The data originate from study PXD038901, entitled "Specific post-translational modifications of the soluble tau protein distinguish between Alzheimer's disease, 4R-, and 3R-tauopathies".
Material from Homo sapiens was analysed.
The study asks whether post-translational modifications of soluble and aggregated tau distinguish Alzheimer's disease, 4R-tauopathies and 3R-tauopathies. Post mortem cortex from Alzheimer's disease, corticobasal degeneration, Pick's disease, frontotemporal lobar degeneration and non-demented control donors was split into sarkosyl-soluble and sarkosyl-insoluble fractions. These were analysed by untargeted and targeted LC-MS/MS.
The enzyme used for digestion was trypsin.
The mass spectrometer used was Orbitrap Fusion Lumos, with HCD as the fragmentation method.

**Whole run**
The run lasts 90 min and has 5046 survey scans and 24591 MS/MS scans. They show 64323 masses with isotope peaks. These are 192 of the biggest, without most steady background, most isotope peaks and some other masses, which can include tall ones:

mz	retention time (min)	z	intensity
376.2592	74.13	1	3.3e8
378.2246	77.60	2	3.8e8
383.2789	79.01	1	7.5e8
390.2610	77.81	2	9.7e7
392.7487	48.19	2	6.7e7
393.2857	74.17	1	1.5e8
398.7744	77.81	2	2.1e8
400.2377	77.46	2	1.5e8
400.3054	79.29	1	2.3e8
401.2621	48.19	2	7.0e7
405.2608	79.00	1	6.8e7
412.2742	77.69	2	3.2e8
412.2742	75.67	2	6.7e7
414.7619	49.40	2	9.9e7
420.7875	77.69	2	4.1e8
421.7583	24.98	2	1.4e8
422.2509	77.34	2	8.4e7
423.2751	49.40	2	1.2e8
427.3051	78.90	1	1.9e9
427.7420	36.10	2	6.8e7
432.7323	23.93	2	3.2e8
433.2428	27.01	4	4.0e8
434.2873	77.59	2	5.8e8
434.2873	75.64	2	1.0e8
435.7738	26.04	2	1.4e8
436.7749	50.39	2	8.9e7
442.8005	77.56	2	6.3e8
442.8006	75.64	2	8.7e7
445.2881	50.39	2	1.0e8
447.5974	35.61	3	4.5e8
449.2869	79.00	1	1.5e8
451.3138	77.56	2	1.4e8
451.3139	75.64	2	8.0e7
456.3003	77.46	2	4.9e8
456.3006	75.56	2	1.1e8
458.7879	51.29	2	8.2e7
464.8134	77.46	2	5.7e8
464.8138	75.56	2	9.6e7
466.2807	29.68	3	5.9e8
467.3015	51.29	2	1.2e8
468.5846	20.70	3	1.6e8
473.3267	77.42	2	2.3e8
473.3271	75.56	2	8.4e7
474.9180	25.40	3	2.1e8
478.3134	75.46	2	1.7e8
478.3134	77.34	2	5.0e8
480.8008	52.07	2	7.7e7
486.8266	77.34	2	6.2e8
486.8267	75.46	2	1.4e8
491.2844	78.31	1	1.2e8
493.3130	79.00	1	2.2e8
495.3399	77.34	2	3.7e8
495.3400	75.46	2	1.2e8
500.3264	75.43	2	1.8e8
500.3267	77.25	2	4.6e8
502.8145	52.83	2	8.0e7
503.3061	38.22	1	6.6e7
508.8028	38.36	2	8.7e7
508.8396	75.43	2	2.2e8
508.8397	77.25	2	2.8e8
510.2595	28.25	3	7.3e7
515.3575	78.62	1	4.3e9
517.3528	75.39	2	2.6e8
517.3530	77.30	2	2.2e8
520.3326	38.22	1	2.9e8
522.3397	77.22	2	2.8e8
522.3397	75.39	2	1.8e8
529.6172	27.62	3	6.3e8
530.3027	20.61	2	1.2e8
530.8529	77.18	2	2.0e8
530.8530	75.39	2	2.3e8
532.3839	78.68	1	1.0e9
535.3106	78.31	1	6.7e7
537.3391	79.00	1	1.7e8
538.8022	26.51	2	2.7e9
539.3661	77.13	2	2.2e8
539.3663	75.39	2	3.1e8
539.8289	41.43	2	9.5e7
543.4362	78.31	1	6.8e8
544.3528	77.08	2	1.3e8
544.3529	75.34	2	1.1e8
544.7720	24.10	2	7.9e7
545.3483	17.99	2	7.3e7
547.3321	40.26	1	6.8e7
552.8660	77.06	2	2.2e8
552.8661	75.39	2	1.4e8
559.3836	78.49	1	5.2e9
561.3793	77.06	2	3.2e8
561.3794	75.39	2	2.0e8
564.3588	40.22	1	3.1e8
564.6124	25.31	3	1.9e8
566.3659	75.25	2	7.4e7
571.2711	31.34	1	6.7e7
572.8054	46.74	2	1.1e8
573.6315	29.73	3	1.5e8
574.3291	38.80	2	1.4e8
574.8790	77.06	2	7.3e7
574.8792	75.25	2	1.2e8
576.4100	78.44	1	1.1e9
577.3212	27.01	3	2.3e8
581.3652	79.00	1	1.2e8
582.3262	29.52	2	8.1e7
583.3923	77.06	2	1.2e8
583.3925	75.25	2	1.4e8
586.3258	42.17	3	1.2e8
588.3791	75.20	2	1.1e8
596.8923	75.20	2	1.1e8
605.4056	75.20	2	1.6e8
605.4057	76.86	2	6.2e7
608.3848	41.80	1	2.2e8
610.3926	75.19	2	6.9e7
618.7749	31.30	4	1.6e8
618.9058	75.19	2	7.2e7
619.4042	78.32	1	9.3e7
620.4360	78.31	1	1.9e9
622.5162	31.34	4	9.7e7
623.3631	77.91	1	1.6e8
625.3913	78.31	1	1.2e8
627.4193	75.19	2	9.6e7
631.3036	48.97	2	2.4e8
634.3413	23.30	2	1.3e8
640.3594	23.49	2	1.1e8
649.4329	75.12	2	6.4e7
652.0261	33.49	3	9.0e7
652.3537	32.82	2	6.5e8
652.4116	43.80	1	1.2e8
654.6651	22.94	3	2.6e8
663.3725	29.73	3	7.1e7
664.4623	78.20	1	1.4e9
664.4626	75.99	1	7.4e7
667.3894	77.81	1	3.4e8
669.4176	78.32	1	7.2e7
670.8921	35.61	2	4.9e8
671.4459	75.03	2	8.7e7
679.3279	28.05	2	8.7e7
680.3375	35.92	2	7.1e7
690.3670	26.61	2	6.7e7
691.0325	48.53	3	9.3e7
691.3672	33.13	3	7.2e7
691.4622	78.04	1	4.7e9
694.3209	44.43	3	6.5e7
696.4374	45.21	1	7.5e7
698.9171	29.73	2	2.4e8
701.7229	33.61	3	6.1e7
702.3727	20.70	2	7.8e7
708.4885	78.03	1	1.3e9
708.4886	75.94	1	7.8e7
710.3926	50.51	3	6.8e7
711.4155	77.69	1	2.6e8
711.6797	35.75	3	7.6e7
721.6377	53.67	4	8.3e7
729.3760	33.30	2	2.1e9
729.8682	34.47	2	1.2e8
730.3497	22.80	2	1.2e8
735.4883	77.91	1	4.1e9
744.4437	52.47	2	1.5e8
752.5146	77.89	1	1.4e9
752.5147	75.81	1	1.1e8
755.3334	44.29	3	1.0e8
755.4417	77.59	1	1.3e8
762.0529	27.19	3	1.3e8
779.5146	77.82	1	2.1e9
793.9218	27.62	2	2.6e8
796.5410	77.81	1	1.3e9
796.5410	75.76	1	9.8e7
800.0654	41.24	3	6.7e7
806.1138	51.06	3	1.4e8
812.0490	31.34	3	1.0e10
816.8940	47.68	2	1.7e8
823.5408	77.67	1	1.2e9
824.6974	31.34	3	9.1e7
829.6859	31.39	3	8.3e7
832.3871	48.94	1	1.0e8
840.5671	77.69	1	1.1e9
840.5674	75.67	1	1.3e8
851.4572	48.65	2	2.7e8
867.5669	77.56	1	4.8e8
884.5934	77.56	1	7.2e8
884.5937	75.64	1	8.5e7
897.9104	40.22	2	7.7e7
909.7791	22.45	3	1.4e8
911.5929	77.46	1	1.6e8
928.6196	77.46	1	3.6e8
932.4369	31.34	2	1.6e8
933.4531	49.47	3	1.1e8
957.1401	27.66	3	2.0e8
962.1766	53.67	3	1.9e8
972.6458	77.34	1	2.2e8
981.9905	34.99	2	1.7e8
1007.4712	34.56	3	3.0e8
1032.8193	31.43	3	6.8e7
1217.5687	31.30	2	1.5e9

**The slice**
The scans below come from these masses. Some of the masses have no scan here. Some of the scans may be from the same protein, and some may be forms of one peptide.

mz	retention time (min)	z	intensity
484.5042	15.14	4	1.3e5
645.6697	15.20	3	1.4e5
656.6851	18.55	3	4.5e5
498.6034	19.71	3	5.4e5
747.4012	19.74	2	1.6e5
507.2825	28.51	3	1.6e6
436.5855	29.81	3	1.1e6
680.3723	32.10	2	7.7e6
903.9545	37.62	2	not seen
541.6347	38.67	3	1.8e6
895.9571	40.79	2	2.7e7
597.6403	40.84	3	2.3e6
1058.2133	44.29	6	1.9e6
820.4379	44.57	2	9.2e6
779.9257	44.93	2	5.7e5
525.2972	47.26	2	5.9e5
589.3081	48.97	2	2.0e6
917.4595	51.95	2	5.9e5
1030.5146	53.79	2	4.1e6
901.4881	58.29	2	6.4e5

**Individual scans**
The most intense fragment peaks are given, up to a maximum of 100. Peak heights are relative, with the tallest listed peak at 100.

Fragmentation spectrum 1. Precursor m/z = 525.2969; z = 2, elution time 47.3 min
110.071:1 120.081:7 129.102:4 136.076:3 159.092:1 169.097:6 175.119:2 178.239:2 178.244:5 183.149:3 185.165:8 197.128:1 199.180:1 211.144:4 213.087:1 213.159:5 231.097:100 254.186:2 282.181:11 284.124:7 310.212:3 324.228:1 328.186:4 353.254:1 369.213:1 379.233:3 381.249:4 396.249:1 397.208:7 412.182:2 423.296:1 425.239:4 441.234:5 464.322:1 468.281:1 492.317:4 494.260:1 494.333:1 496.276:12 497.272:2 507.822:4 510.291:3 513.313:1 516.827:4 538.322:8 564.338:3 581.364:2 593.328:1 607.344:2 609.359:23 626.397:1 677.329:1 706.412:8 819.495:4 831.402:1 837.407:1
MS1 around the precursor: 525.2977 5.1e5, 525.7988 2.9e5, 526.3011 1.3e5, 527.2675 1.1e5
Assigned peaks: 231.10 [y2] | 441.23 [y4] | 213.16 [b2] | 328.19 [b3] | 425.24 [b4] | 496.28 [b5] | 609.36 [b6] | 706.41 [b7] | 819.50 [b8] | 213.09 [y2-H2O] | 607.34 [y6-H2O] | 185.17 [a2] | 468.28 [a5] | 581.36 [a6] | 169.10 [internal PA] | 183.15 [internal IP-CO] | 211.14 [internal IP] | 282.18 [internal PAI] | 284.12 [internal DPA] | 324.23 [internal IPI] | 379.23 [internal PAIP] | 397.21 [internal LDPA] | 492.32 [internal PAIPI]
ID: VLDPAIPIPD [very strong]

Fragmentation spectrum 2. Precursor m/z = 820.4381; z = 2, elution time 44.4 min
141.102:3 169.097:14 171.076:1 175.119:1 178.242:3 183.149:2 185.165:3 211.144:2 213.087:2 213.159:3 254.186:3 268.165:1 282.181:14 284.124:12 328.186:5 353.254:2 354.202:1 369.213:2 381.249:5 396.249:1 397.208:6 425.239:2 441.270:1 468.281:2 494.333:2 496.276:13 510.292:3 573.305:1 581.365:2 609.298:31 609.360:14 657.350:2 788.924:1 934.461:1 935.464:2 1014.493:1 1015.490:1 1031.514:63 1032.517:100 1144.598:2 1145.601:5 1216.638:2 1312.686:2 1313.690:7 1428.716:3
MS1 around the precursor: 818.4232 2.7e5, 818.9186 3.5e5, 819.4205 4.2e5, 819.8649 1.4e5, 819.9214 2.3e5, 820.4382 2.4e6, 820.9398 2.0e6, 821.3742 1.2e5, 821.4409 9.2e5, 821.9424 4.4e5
Compared with scan 1, this peptide measures about 590.28 Da heavier. Recurring here: scan 1's b2, b3, b4, b5 and b6. Moved by the same mass: scan 1's y4 to 1031.51 (y9 here).
Assigned peaks: 175.12 [y1] | 609.30 [y5] | 934.46 [y8] | 1031.51 [y9] | 1144.60 [y10] | 1312.69 [y12] | 213.16 [b2] | 328.19 [b3] | 425.24 [b4] | 496.28 [b5] | 609.36 [b6] | 1014.49 [y9-NH3] | 185.17 [a2] | 468.28 [a5] | 581.37 [a6] | 141.10 [internal PA-CO] | 169.10 [internal PA] | 183.15 [internal IP-CO] | 211.14 [internal IP] | 213.09 [internal DP] | 282.18 [internal PAI] | 284.12 [internal DPA] | 397.21 [internal LDPA] | 1015.49 [y9-NH3 isotope]
ID: VLDPAIPIPDPYSSR [very strong]

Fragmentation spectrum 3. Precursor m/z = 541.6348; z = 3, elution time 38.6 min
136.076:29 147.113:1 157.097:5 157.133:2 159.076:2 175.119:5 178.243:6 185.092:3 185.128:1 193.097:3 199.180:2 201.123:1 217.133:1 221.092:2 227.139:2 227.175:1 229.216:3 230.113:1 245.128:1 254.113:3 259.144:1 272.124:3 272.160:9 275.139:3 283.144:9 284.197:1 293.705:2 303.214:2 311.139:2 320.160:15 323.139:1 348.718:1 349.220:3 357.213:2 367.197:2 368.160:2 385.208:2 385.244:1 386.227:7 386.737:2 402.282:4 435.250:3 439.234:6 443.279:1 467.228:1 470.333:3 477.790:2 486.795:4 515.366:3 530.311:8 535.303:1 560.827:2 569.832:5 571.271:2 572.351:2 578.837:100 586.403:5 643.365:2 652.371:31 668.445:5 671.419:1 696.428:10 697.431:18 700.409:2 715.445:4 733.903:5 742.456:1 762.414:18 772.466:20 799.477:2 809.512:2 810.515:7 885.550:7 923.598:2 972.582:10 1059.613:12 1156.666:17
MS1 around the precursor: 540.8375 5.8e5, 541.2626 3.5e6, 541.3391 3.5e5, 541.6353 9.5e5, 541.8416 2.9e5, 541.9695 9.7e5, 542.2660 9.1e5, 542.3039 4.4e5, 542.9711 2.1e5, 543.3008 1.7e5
Assigned peaks: 175.12 [y1] | 303.21 [y2] | 402.28 [y3] | 515.37 [y4] | 586.40 [y5] | 293.71 [y5++] | 715.45 [y6] | 772.47 [y7] | 386.74 [y7++] | 885.55 [y8] | 443.28 [y8++] | 972.58 [y9] | 486.80 [y9++] | 1059.61 [y10] | 530.31 [y10++] | 1156.67 [y11] | 578.84 [y11++] | 652.37 [y12++] | 435.25 [y12+++] | 733.90 [y13++] | 762.41 [y14++] | 157.10 [b2] | 320.16 [b3] | 467.23 [b4] | 697.43 [y6-H2O] | 349.22 [y6-H2O++] | 477.79 [y9-H2O++] | 569.83 [y11-H2O++] | 643.37 [y12-H2O++] | 439.23 [a4] | 157.13 [internal AI-CO] | 185.09 [internal PS] | 185.13 [internal AI] | 193.10 [internal GY-CO] | 201.12 [internal SL] | 217.13 [internal FP-CO] | 221.09 [internal GY] | 245.13 [internal FP] | 254.11 [internal PSS-H2O] | 272.12 [internal PSS] | 283.14 [internal YF-CO] | 284.20 [internal AIV] | 311.14 [internal YF] | 368.16 [internal GYF] | 385.21 [internal PSSL] | 571.27 [internal PSSLGE] | 136.08 [Imm-Y]
ID: VGYFPSSLGEAIVKR [very strong]
Probable co-eluting peptide: SAILPEPLLK/2 at m/z 540.84, with 147.11 [y1] | 159.08 [b2] | 272.16 [b3] | 385.24 [b4] | 470.33 [y4] | 696.43 [y6] | 809.51 [y7]

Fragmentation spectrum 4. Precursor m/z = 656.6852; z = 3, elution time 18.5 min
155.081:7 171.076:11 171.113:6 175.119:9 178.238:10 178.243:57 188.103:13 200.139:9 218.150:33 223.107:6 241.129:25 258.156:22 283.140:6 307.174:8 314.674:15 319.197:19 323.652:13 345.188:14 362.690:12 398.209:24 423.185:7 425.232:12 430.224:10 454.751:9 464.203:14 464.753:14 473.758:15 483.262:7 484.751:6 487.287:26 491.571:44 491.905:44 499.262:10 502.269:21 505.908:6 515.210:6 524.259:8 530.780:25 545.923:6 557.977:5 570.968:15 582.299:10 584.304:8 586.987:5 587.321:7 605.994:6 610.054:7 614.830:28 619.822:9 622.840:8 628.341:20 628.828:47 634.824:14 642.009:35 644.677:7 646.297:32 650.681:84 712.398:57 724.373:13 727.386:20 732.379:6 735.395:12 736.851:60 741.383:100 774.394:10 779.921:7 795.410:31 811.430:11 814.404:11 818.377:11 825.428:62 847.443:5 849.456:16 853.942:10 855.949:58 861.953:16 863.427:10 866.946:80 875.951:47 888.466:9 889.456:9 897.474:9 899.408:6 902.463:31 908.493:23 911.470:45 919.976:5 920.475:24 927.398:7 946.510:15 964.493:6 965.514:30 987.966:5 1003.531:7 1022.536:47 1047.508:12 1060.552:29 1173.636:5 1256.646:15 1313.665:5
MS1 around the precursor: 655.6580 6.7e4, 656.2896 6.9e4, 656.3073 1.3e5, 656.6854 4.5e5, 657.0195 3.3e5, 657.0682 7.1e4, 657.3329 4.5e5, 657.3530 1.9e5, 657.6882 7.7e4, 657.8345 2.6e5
Assigned peaks: 218.15 [y2] | 319.20 [y3] | 487.29 [y5] | 712.40 [y8] | 849.46 [y9] | 425.23 [y9++] | 946.51 [y10] | 473.76 [y10++] | 1003.53 [y11] | 502.27 [y11++] | 1060.55 [y12] | 530.78 [y12++] | 1173.64 [y13] | 587.32 [y13++] | 622.84 [y14++] | 735.40 [y16++] | 855.95 [y19++] | 570.97 [y19+++] | 258.16 [b2] | 499.26 [b5] | 724.37 [b7] | 362.69 [b7++] | 795.41 [b8] | 398.21 [b8++] | 908.49 [b9] | 454.75 [b9++] | 965.51 [b10] | 483.26 [b10++] | 1022.54 [b11] | 1256.65 [b13] | 628.83 [b13++] | 1313.67 [b14] | 741.38 [b16++] | 825.43 [b18++] | 875.95 [b19++] | 911.47 [b20++] | 200.14 [y2-H2O] | 464.75 [y10-H2O++] | 847.44 [y19-NH3++] | 241.13 [b2-NH3] | 619.82 [b13-H2O++] | 732.38 [b16-H2O++] | 866.95 [b19-H2O++] | 902.46 [b20-H2O++] | 650.68 [precursor-H2O+++] | 155.08 [internal PG] | 171.11 [internal LG]
ID: TRPGSPQALGGPHGPAPATAK [very strong]

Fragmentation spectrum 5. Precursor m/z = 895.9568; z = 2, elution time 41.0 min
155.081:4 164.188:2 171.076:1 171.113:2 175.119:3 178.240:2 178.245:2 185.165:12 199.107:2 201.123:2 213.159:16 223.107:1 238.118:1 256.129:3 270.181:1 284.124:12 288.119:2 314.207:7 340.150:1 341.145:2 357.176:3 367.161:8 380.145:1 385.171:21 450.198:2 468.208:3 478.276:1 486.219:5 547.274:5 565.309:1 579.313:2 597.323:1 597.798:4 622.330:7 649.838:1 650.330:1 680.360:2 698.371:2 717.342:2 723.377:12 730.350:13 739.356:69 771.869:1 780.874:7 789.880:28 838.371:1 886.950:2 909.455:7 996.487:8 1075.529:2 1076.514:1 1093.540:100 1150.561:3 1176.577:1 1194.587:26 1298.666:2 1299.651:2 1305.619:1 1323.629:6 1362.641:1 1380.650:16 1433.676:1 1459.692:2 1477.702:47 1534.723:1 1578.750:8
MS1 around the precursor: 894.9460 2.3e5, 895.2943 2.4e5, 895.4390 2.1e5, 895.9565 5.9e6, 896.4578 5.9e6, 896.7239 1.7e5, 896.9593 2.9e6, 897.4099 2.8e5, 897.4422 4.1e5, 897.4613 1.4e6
Assigned peaks: 175.12 [y1] | 478.28 [y4] | 565.31 [y5] | 622.33 [y6] | 723.38 [y7] | 909.46 [y8] | 996.49 [y9] | 1093.54 [y10] | 547.27 [y10++] | 1194.59 [y11] | 597.80 [y11++] | 1323.63 [y12] | 1380.65 [y13] | 1477.70 [y14] | 739.36 [y14++] | 1578.75 [y15] | 789.88 [y15++] | 213.16 [b2] | 314.21 [b3] | 597.32 [b6] | 698.37 [b7] | 1075.53 [y10-H2O] | 1076.51 [y10-NH3] | 1176.58 [y11-H2O] | 1305.62 [y12-H2O] | 1362.64 [y13-H2O] | 1459.69 [y14-H2O] | 730.35 [y14-H2O++] | 780.87 [y15-H2O++] | 579.31 [b6-H2O] | 680.36 [b7-H2O] | 185.17 [a2] | 886.95 [precursor-H2O++] | 155.08 [internal PG] | 171.11 [internal TP-CO] | 199.11 [internal TP] | 201.12 [internal VT] | 238.12 [internal TPG-H2O] | 256.13 [internal TPG] | 284.12 [internal PGE] | 288.12 [internal GET] | 385.17 [internal TPGE]
ID: LVTPGETPSWTGSGFVR [very strong]

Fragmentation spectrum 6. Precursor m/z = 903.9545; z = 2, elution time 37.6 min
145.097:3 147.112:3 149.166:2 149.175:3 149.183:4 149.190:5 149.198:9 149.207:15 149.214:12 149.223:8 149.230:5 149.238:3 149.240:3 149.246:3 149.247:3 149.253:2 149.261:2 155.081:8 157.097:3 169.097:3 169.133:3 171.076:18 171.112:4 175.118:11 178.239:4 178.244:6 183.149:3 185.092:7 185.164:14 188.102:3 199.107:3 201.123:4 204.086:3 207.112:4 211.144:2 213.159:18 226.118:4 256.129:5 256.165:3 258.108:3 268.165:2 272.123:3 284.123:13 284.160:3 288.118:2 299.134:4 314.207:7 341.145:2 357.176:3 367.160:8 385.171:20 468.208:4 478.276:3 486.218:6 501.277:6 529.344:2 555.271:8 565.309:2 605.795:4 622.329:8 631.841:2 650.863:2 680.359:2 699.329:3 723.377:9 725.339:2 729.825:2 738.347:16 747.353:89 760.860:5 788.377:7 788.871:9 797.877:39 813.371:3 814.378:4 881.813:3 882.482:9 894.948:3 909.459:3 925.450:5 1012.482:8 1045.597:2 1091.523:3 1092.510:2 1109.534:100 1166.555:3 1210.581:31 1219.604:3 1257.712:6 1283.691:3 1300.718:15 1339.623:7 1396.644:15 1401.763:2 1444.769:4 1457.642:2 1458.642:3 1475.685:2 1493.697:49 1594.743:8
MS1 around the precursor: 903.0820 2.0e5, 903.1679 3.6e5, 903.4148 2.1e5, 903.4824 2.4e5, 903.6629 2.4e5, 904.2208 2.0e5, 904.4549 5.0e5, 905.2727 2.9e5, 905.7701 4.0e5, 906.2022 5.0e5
Relative to scan 5, the neutral mass is about 16.00 Da heavier. The peaks in common include scan 5's b2, b3, y1, y4, y5, y6 and y7. Moved by the same mass, divided by the ion's charge: scan 5's y8 to 925.45, y9 to 1012.48, y10 to 1109.53, y10++ to 555.27, y11 to 1210.58.
Assigned peaks: 175.12 [y1] | 478.28 [y4] | 565.31 [y5] | 622.33 [y6] | 723.38 [y7] | 925.45 [y8] | 1012.48 [y9] | 1109.53 [y10] | 555.27 [y10++] | 1210.58 [y11] | 605.80 [y11++] | 1339.62 [y12] | 1396.64 [y13] | 1493.70 [y14] | 747.35 [y14++] | 1594.74 [y15] | 797.88 [y15++] | 213.16 [b2] | 314.21 [b3] | 1091.52 [y10-H2O] | 1092.51 [y10-NH3] | 1475.69 [y14-H2O] | 738.35 [y14-H2O++] | 788.87 [y15-H2O++] | 680.36 [b7-H2O] | 185.16 [a2] | 894.95 [precursor-H2O++] | 155.08 [internal PG] | 157.10 [internal PS-CO] | 171.11 [internal TP-CO] | 185.09 [internal PS] | 199.11 [internal TP] | 201.12 [internal VT] | 256.13 [internal TPG] | 284.12 [internal PGE] | 288.12 [internal GET] | 385.17 [internal TPGE]
ID: LVTPGETPSW[Oxidation]TGSGFVR [moderate]

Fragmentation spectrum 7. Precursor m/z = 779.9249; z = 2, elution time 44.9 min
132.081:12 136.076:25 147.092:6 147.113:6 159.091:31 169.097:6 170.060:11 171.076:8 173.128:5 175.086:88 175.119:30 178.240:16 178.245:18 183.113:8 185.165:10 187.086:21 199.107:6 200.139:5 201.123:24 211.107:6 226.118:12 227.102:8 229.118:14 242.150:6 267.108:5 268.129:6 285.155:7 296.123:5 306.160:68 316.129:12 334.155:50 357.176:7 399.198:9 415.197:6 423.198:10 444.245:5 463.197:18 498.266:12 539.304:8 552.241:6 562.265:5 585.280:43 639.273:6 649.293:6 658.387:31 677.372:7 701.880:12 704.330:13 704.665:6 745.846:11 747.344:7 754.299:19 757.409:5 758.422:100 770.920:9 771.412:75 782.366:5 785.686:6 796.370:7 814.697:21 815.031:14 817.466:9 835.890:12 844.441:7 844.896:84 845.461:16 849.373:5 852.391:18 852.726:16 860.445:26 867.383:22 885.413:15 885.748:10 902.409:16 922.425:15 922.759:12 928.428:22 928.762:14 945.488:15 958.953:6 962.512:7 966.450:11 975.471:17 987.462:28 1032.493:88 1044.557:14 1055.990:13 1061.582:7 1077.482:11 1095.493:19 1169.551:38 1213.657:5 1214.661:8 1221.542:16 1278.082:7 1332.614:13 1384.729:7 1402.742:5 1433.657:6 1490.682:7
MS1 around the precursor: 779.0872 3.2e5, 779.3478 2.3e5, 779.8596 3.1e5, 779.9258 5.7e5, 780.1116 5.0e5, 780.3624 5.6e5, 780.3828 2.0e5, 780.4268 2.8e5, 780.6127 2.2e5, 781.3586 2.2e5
Assigned peaks: 175.12 [y1] | 962.51 [y8] | 1061.58 [y9] | 1402.74 [y12] | 701.88 [y12++] | 285.16 [b2] | 399.20 [b3] | 498.27 [b4] | 1384.73 [b12] | 539.30 [y4-NH3] | 757.41 [y6-NH3] | 844.44 [y7-NH3] | 945.49 [y8-NH3] | 1044.56 [y9-NH3] | 268.13 [b2-NH3] | 770.92 [precursor-H2O++] | 771.41 [precursor-NH3++]
ID: [Carbamyl]-IQNVVTSFAPQRR [weak]

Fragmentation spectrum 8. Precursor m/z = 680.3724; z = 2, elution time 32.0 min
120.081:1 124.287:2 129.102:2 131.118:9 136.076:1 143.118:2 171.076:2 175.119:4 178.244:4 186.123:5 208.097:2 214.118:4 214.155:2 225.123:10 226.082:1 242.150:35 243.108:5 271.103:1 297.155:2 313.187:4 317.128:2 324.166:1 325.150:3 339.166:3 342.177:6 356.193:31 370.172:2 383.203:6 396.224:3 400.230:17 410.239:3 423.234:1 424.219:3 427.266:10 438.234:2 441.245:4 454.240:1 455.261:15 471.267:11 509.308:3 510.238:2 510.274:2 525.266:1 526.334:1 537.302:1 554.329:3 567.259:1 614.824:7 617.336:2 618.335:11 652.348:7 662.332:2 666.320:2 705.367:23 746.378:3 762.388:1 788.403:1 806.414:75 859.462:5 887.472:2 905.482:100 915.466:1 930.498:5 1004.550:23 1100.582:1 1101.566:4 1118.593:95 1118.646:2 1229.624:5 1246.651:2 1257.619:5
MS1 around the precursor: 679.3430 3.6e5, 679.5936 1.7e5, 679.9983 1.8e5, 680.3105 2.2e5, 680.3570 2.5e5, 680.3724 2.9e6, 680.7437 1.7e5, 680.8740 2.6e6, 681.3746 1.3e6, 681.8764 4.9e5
Assigned peaks: 175.12 [y1] | 400.23 [y3] | 471.27 [y4] | 618.34 [y5] | 705.37 [y6] | 806.41 [y7] | 905.48 [y8] | 1004.55 [y9] | 1118.59 [y10] | 1246.65 [y11] | 242.15 [b2] | 356.19 [b3] | 455.26 [b4] | 554.33 [b5] | 383.20 [y3-NH3] | 454.24 [y4-NH3] | 788.40 [y7-H2O] | 887.47 [y8-H2O] | 1100.58 [y10-H2O] | 1101.57 [y10-NH3] | 1229.62 [y11-NH3] | 614.82 [y11-H2O++] | 225.12 [b2-NH3] | 339.17 [b3-NH3] | 438.23 [b4-NH3] | 537.30 [b5-NH3] | 214.16 [a2] | 427.27 [a4] | 526.33 [a5] | 186.12 [internal NV-CO] | 214.12 [internal NV] | 243.11 [internal QN] | 297.16 [internal APQ] | 313.19 [internal NVV] | 342.18 [internal QNV] | 441.25 [internal QNVV] | 120.08 [Imm-F]
ID: IQNVVTSFAPQR [very strong]

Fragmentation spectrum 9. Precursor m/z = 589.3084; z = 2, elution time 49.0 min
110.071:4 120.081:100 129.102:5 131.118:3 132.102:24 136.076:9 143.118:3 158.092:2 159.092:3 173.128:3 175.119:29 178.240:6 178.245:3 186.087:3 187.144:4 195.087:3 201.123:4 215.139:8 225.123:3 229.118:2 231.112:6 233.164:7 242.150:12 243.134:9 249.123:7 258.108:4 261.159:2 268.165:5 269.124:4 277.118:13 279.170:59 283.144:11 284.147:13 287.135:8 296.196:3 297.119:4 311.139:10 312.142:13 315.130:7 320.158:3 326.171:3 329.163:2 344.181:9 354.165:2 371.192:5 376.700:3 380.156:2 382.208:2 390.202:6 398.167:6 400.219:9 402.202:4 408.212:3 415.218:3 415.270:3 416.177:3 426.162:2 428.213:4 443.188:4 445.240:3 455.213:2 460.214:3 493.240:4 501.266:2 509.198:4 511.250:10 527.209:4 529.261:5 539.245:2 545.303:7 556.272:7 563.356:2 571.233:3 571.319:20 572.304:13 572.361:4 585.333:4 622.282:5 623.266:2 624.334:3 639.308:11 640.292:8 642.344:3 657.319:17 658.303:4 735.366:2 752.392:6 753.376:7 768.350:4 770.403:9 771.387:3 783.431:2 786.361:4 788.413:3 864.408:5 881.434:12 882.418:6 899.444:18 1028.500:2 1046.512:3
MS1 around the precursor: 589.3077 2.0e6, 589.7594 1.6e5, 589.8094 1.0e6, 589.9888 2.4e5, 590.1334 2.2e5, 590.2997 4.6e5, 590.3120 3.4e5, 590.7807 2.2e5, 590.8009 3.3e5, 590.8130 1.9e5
Assigned peaks: 132.10 [y1] | 279.17 [y2] | 408.21 [y3] | 242.15 [b2] | 371.19 [b3] | 428.21 [b4] | 556.27 [b5] | 657.32 [b6] | 770.40 [b7] | 899.44 [b8] | 1046.51 [b9] | 261.16 [y2-H2O] | 390.20 [y3-H2O] | 225.12 [b2-NH3] | 354.17 [b3-NH3] | 539.25 [b5-NH3] | 639.31 [b6-H2O] | 640.29 [b6-NH3] | 752.39 [b7-H2O] | 753.38 [b7-NH3] | 881.43 [b8-H2O] | 882.42 [b8-NH3] | 1028.50 [b9-H2O] | 400.22 [a4] | 158.09 [internal GQ-CO] | 186.09 [internal GQ] | 187.14 [internal TL-CO] | 215.14 [internal TL] | 243.13 [internal LE] | 249.12 [internal EF-CO] | 258.11 [internal QE] | 269.12 [internal GQT-H2O] | 277.12 [internal EF] | 287.14 [internal GQT] | 297.12 [internal QEG-H2O] | 315.13 [internal QEG] | 326.17 [internal TLE-H2O] | 344.18 [internal TLE] | 416.18 [internal EGQT] | 443.19 [internal QEGQ] | 120.08 [Imm-F]
ID: LQEGQTLEFL [very strong]

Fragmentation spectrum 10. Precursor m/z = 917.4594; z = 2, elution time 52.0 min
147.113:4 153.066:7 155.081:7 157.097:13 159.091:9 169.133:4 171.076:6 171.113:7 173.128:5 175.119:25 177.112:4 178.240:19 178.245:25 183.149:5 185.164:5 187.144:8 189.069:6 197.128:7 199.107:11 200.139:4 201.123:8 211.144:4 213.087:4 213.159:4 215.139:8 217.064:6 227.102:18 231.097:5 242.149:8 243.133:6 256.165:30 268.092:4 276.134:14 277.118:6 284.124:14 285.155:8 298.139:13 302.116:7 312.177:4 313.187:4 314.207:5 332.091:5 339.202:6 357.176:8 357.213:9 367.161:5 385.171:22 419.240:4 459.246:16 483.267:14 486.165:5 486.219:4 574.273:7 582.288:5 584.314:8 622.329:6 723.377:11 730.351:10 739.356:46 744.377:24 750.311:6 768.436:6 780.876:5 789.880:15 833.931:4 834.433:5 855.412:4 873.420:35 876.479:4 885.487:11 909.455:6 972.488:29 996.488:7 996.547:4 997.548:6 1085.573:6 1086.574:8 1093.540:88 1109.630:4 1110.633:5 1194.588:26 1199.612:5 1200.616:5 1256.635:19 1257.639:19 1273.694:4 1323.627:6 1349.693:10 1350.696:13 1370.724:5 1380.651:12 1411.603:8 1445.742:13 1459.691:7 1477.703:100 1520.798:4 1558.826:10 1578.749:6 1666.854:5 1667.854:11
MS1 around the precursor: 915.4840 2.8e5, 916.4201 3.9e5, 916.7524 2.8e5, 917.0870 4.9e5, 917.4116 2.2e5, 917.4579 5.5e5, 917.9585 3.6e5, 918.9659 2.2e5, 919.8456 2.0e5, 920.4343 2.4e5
Relative to scan 5, this peptide measures about 43.01 Da heavier. Recurring here: that scan's y10, y11, y12, y13, y14, y14++, y15 and y15++. Moved by the same mass: that scan's b2 to 256.17, b3 to 357.21.
Assigned peaks: 175.12 [y1] | 622.33 [y6] | 723.38 [y7] | 909.46 [y8] | 996.49 [y9] | 1093.54 [y10] | 1194.59 [y11] | 1323.63 [y12] | 1380.65 [y13] | 1477.70 [y14] | 739.36 [y14++] | 1578.75 [y15] | 789.88 [y15++] | 157.10 [b1] | 256.17 [b2] | 357.21 [b3] | 1459.69 [y14-H2O] | 730.35 [y14-H2O++] | 780.88 [y15-H2O++] | 339.20 [b3-H2O] | 284.12 [internal PGE] | 385.17 [internal TPGE] | 159.09 [Imm-W]
ID: [Carbamyl]-LVTPGETPSWTGSGFVR [strong]

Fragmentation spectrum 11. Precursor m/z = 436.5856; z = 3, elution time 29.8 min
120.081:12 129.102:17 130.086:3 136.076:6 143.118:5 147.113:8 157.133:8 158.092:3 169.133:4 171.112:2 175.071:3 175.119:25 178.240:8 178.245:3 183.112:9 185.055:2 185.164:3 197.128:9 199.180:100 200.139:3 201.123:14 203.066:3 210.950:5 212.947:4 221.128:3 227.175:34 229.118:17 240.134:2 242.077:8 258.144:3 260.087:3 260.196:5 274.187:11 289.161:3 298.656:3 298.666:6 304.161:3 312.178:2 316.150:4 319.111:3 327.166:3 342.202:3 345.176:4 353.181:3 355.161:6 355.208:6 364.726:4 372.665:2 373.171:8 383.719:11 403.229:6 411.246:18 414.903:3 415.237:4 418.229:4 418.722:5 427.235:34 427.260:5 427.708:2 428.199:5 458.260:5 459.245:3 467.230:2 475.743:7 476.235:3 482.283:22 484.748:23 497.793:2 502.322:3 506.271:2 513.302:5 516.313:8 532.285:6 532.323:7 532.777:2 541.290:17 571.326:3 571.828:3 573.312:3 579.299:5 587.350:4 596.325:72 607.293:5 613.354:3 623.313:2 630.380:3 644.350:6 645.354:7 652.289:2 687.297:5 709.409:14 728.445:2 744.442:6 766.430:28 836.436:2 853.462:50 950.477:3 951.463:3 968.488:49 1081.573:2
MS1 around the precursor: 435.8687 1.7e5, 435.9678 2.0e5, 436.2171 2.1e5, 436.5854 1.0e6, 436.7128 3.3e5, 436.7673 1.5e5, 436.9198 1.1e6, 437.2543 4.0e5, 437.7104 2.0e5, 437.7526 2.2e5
Assigned peaks: 175.12 [y1] | 274.19 [y2] | 411.25 [y3] | 482.28 [y4] | 596.33 [y5] | 298.67 [y5++] | 709.41 [y6] | 355.21 [y6++] | 766.43 [y7] | 383.72 [y7++] | 853.46 [y8] | 427.24 [y8++] | 968.49 [y9] | 484.75 [y9++] | 1081.57 [y10] | 541.29 [y10++] | 227.18 [b2] | 158.09 [y1-NH3] | 579.30 [y5-NH3] | 836.44 [y8-NH3] | 418.23 [y8-H2O++] | 418.72 [y8-NH3++] | 950.48 [y9-H2O] | 951.46 [y9-NH3] | 475.74 [y9-H2O++] | 476.24 [y9-NH3++] | 532.29 [y10-H2O++] | 532.78 [y10-NH3++] | 199.18 [a2] | 143.12 [internal GI-CO] | 171.11 [internal GI] | 175.07 [internal DS-CO] | 185.06 [internal DS-H2O] | 201.12 [internal LD-CO] | 203.07 [internal DS] | 229.12 [internal LD] | 240.13 [internal SGI-H2O] | 242.08 [internal DSG-H2O] | 258.14 [internal SGI] | 260.09 [internal DSG] | 316.15 [internal LDS] | 342.20 [internal LLD] | 373.17 [internal LDSG]
ID: LLLDSGINAHVR [very strong]

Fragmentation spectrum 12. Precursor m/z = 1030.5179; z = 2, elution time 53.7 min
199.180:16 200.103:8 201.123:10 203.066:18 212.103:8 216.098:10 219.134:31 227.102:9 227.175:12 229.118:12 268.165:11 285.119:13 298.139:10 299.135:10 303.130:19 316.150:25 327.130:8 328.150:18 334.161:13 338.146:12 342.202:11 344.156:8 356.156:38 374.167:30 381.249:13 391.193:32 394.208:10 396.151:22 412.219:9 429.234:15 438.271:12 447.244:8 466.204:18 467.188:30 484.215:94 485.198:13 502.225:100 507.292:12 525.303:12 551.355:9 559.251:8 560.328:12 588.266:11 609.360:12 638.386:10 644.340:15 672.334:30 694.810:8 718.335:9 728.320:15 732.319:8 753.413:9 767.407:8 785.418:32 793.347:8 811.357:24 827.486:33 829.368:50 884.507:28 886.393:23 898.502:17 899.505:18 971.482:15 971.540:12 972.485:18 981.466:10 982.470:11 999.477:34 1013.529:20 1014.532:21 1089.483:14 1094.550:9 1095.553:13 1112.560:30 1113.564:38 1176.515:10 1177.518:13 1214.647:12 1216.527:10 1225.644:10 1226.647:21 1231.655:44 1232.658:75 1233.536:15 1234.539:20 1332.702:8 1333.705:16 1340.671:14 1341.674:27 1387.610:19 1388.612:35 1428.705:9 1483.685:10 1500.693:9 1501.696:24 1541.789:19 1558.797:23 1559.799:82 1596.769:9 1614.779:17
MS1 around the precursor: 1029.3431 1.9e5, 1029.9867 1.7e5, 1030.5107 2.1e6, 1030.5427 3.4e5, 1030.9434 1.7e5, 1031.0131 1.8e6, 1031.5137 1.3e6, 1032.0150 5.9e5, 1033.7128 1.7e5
Assigned peaks: 219.13 [y2] | 334.16 [y3] | 447.24 [y4] | 560.33 [y5] | 827.49 [y8] | 884.51 [y9] | 971.54 [y10] | 1231.66 [y12] | 1332.70 [y13] | 1558.80 [y15] | 216.10 [b3] | 303.13 [b4] | 374.17 [b5] | 502.23 [b6] | 728.32 [b8] | 829.37 [b9] | 1089.48 [b11] | 1176.52 [b12] | 1233.54 [b13] | 1387.61 [b15] | 1500.69 [b16] | 201.12 [y2-H2O] | 316.15 [y3-H2O] | 429.23 [y4-H2O] | 285.12 [b4-H2O] | 356.16 [b5-H2O] | 484.22 [b6-H2O] | 485.20 [b6-NH3] | 811.36 [b9-H2O] | 212.10 [internal GPG] | 268.17 [internal PGL] | 299.14 [internal SGPG] | 328.15 [internal PET] | 342.20 [internal LID] | 344.16 [internal GSAQ] | 381.25 [internal PGLL] | 559.25 [internal PYSGPG] | 588.27 [internal PETPY] | 609.36 [internal PGLLID] | 1177.52 [b12 isotope] | 1234.54 [b13 isotope]
ID: TGGSAQPETPYSGPGLLIDSL [strong]

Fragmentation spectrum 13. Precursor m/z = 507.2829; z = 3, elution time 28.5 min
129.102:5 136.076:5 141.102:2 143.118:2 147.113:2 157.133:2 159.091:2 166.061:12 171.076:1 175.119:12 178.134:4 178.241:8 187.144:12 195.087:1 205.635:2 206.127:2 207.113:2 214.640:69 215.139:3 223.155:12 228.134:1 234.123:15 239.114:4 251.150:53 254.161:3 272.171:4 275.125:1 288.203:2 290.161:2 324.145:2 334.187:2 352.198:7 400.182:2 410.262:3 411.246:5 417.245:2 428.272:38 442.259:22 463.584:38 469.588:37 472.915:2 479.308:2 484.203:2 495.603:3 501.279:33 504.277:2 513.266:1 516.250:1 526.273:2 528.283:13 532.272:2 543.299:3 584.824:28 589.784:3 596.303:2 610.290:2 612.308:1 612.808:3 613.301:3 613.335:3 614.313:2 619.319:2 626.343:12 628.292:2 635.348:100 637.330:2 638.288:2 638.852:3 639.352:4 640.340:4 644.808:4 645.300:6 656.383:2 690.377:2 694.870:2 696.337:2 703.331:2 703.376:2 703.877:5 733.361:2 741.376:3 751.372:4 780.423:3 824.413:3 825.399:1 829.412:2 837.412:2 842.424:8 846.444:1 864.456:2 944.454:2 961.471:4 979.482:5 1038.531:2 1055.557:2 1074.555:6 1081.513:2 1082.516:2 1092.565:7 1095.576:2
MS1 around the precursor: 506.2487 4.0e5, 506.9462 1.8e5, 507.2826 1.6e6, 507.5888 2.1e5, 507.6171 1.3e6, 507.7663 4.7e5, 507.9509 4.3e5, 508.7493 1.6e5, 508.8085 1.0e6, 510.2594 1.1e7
Assigned peaks: 175.12 [y1] | 428.27 [y3] | 214.64 [y3++] | 543.30 [y4] | 656.38 [y5] | 442.26 [y7++] | 1055.56 [y9] | 528.28 [y9++] | 584.82 [y10++] | 635.35 [y11++] | 703.88 [y12++] | 469.59 [y12+++] | 251.15 [b2] | 352.20 [b3] | 637.33 [b6] | 751.37 [b7] | 864.46 [b8] | 1092.57 [b10] | 410.26 [y3-H2O] | 411.25 [y3-NH3] | 206.13 [y3-NH3++] | 526.27 [y4-NH3] | 639.35 [y5-NH3] | 1038.53 [y9-NH3] | 626.34 [y11-H2O++] | 694.87 [y12-H2O++] | 334.19 [b3-H2O] | 619.32 [b6-H2O] | 733.36 [b7-H2O] | 846.44 [b8-H2O] | 1074.56 [b10-H2O] | 223.16 [a2] | 501.28 [precursor-H2O+++] | 187.14 [internal TL-CO] | 215.14 [internal TL] | 228.13 [internal NL] | 239.11 [internal HT] | 254.16 [internal PR] | 400.18 [internal LGDN]
ID: LHTLGDNLLDPRR [very strong]

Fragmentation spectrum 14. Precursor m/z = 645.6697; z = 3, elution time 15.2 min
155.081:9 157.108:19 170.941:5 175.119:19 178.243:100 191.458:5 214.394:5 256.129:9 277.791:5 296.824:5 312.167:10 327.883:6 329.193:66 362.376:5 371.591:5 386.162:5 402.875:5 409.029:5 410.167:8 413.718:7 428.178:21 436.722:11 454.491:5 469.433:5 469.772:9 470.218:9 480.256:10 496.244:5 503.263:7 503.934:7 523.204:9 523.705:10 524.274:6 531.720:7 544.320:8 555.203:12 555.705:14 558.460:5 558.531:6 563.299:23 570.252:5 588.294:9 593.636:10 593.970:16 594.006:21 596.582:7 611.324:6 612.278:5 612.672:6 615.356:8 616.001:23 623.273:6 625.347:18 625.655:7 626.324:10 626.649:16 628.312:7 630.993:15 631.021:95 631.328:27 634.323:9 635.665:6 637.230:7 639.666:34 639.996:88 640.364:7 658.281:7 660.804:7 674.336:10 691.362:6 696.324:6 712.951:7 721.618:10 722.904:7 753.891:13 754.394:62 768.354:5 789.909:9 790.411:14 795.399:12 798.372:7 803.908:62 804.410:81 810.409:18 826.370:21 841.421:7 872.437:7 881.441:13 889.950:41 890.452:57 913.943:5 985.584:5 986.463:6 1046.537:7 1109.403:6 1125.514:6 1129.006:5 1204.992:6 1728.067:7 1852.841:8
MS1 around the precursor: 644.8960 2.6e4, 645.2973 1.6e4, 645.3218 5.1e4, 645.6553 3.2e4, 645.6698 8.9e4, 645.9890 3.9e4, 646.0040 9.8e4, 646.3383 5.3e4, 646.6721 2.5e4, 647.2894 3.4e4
Assigned peaks: 175.12 [y1] | 329.19 [y3] | 810.41 [y8] | 841.42 [y16++] | 889.95 [y17++] | 593.64 [y17+++] | 480.26 [b4] | 674.34 [b6] | 872.44 [b8] | 436.72 [b8++] | 563.30 [b10++] | 803.91 [b15++] | 157.11 [y1-H2O] | 312.17 [y3-NH3] | 696.32 [y7-NH3] | 1046.54 [y10-NH3] | 881.44 [y17-NH3++] | 795.40 [b15-NH3++] | 639.67 [precursor-H2O+++] | 640.00 [precursor-NH3+++] | 256.13 [internal PAS] | 593.97 [y17+++ isotope] | 804.41 [b15++ isotope] | 890.45 [y17++ isotope]
ID: RPPEGHPTPRPASPEPGR [strong]

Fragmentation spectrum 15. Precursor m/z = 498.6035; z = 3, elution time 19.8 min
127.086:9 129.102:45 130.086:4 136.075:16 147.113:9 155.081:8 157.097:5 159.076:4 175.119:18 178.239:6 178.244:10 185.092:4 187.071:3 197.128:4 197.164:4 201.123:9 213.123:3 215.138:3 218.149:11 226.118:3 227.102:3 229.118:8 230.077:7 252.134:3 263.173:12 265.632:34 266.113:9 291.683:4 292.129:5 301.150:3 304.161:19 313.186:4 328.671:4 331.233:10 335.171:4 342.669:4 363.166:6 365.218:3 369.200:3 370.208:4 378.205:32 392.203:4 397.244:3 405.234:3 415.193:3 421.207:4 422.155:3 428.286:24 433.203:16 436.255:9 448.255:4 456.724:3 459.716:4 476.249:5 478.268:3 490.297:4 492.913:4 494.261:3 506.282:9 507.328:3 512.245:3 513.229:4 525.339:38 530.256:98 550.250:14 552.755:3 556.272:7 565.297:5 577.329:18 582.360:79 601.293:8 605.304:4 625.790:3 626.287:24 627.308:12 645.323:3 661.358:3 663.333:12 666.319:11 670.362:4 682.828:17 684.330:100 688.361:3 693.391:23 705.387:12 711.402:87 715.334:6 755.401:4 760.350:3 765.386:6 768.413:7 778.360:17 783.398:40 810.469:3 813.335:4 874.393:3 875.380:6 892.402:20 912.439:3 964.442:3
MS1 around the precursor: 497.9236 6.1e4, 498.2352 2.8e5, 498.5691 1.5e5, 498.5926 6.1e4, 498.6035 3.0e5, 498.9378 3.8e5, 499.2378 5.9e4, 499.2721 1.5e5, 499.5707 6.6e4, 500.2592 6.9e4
Assigned peaks: 147.11 [y1] | 218.15 [y2] | 331.23 [y3] | 428.29 [y4] | 525.34 [y5] | 263.17 [y5++] | 582.36 [y6] | 291.68 [y6++] | 711.40 [y7] | 810.47 [y8] | 670.36 [y14++] | 155.08 [b2] | 370.21 [b4] | 556.27 [b6] | 627.31 [b7] | 684.33 [b8] | 342.67 [b8++] | 783.40 [b9] | 392.20 [b9++] | 912.44 [b10] | 456.72 [b10++] | 129.10 [y1-H2O] | 130.09 [y1-NH3] | 201.12 [y2-NH3] | 693.39 [y7-H2O] | 661.36 [y14-H2O++] | 666.32 [b8-H2O] | 765.39 [b9-H2O] | 127.09 [a2] | 755.40 [a9] | 157.10 [internal GV] | 159.08 [internal GE-CO] | 185.09 [internal PS] | 187.07 [internal GE] | 229.12 [internal VE] | 252.13 [internal GPP] | 313.19 [internal PSK] | 365.22 [internal GPPL]
ID: GPSKGEAGVEGPPLAK [very strong]

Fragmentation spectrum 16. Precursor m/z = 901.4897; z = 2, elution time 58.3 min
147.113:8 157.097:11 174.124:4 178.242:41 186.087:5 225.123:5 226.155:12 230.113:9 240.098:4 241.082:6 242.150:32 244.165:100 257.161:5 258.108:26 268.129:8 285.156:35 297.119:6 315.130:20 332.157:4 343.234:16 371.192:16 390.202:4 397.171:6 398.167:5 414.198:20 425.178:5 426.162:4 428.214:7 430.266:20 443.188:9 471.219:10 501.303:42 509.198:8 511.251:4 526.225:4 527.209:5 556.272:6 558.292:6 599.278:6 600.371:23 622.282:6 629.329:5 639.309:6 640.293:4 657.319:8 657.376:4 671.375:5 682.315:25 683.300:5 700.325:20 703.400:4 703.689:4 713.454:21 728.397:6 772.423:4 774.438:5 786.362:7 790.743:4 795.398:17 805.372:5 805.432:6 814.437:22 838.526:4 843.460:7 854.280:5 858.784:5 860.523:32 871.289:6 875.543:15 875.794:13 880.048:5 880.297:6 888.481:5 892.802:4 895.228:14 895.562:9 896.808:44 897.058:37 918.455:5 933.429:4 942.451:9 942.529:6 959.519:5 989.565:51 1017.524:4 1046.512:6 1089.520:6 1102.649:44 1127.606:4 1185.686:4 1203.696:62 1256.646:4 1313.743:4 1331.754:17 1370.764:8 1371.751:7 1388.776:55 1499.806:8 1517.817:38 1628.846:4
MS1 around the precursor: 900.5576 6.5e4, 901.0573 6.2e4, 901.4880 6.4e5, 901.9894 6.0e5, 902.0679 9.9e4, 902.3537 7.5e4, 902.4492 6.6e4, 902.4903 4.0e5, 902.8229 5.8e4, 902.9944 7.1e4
Assigned peaks: 147.11 [y1] | 244.17 [y2] | 343.23 [y3] | 430.27 [y4] | 501.30 [y5] | 600.37 [y6] | 713.45 [y7] | 860.52 [y8] | 989.57 [y9] | 1102.65 [y10] | 1203.70 [y11] | 1331.75 [y12] | 1388.78 [y13] | 1517.82 [y14] | 157.10 [b1] | 285.16 [b2] | 414.20 [b3] | 471.22 [b4] | 599.28 [b5] | 700.33 [b6] | 942.45 [b8] | 1089.52 [b9] | 226.16 [y2-H2O] | 1185.69 [y11-H2O] | 1313.74 [y12-H2O] | 657.38 [y12-H2O++] | 1370.76 [y13-H2O] | 1371.75 [y13-NH3] | 1499.81 [y14-H2O] | 1628.85 [y15-NH3] | 814.44 [y15-H2O++] | 268.13 [b2-NH3] | 397.17 [b3-NH3] | 682.32 [b6-H2O] | 683.30 [b6-NH3] | 795.40 [b7-H2O] | 257.16 [a2] | 186.09 [internal GQ] | 230.11 [internal QT] | 240.10 [internal QE-H2O] | 258.11 [internal QE] | 297.12 [internal QEG-H2O] | 315.13 [internal QEG] | 390.20 [internal LEF] | 443.19 [internal QEGQ]
ID: [Carbamyl]-LQEGQTLEFLVASVPK [moderate]

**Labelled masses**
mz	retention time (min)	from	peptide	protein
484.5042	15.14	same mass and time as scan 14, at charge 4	RPPEGHPTPRPASPEPGR	CASKIN1
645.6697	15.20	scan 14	RPPEGHPTPRPASPEPGR	CASKIN1
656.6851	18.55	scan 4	TRPGSPQALGGPHGPAPATAK	CASKIN1
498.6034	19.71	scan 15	GPSKGEAGVEGPPLAK	CASKIN1
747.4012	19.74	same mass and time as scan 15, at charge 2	GPSKGEAGVEGPPLAK	CASKIN1
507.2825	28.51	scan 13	LHTLGDNLLDPRR	LAMB2
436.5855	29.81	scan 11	LLLDSGINAHVR	CASKIN1
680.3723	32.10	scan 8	IQNVVTSFAPQR	LAMB2
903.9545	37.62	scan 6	LVTPGETPSW[Oxidation]TGSGFVR (uncertain)	LAMB2, if the peptide is right
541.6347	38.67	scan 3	VGYFPSSLGEAIVKR	CASKIN1
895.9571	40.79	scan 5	LVTPGETPSWTGSGFVR	LAMB2
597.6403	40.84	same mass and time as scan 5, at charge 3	LVTPGETPSWTGSGFVR	LAMB2
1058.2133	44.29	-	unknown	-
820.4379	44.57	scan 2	VLDPAIPIPDPYSSR	LAMB2
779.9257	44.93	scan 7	[Carbamyl]-IQNVVTSFAPQRR (only a guess)	LAMB2, if the peptide is right
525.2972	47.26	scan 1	VLDPAIPIPD	LAMB2
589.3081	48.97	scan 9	LQEGQTLEFL	LAMB2
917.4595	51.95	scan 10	[Carbamyl]-LVTPGETPSWTGSGFVR	LAMB2
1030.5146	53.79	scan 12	TGGSAQPETPYSGPGLLIDSL	LAMB2
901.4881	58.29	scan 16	[Carbamyl]-LQEGQTLEFLVASVPK (uncertain)	LAMB2, if the peptide is right

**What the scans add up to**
- Scans 1, 2, 5, 8, 9, 10, 12 and 13: 7 peptides of Laminin subunit beta-2 (LAMB2, P55268). These scans cover residues 108-119, 221-235, 252-264, 585-611 and 698-718 of its 1798 residues. Scans 6, 7 and 16 may belong here too.
- Scans 3, 4, 11, 14 and 15: 5 peptides of Caskin-1 (CASKIN1, Q8WXD9). These scans cover residues 239-250, 334-348, 783-803, 1022-1039 and 1102-1117 of its 1431 residues.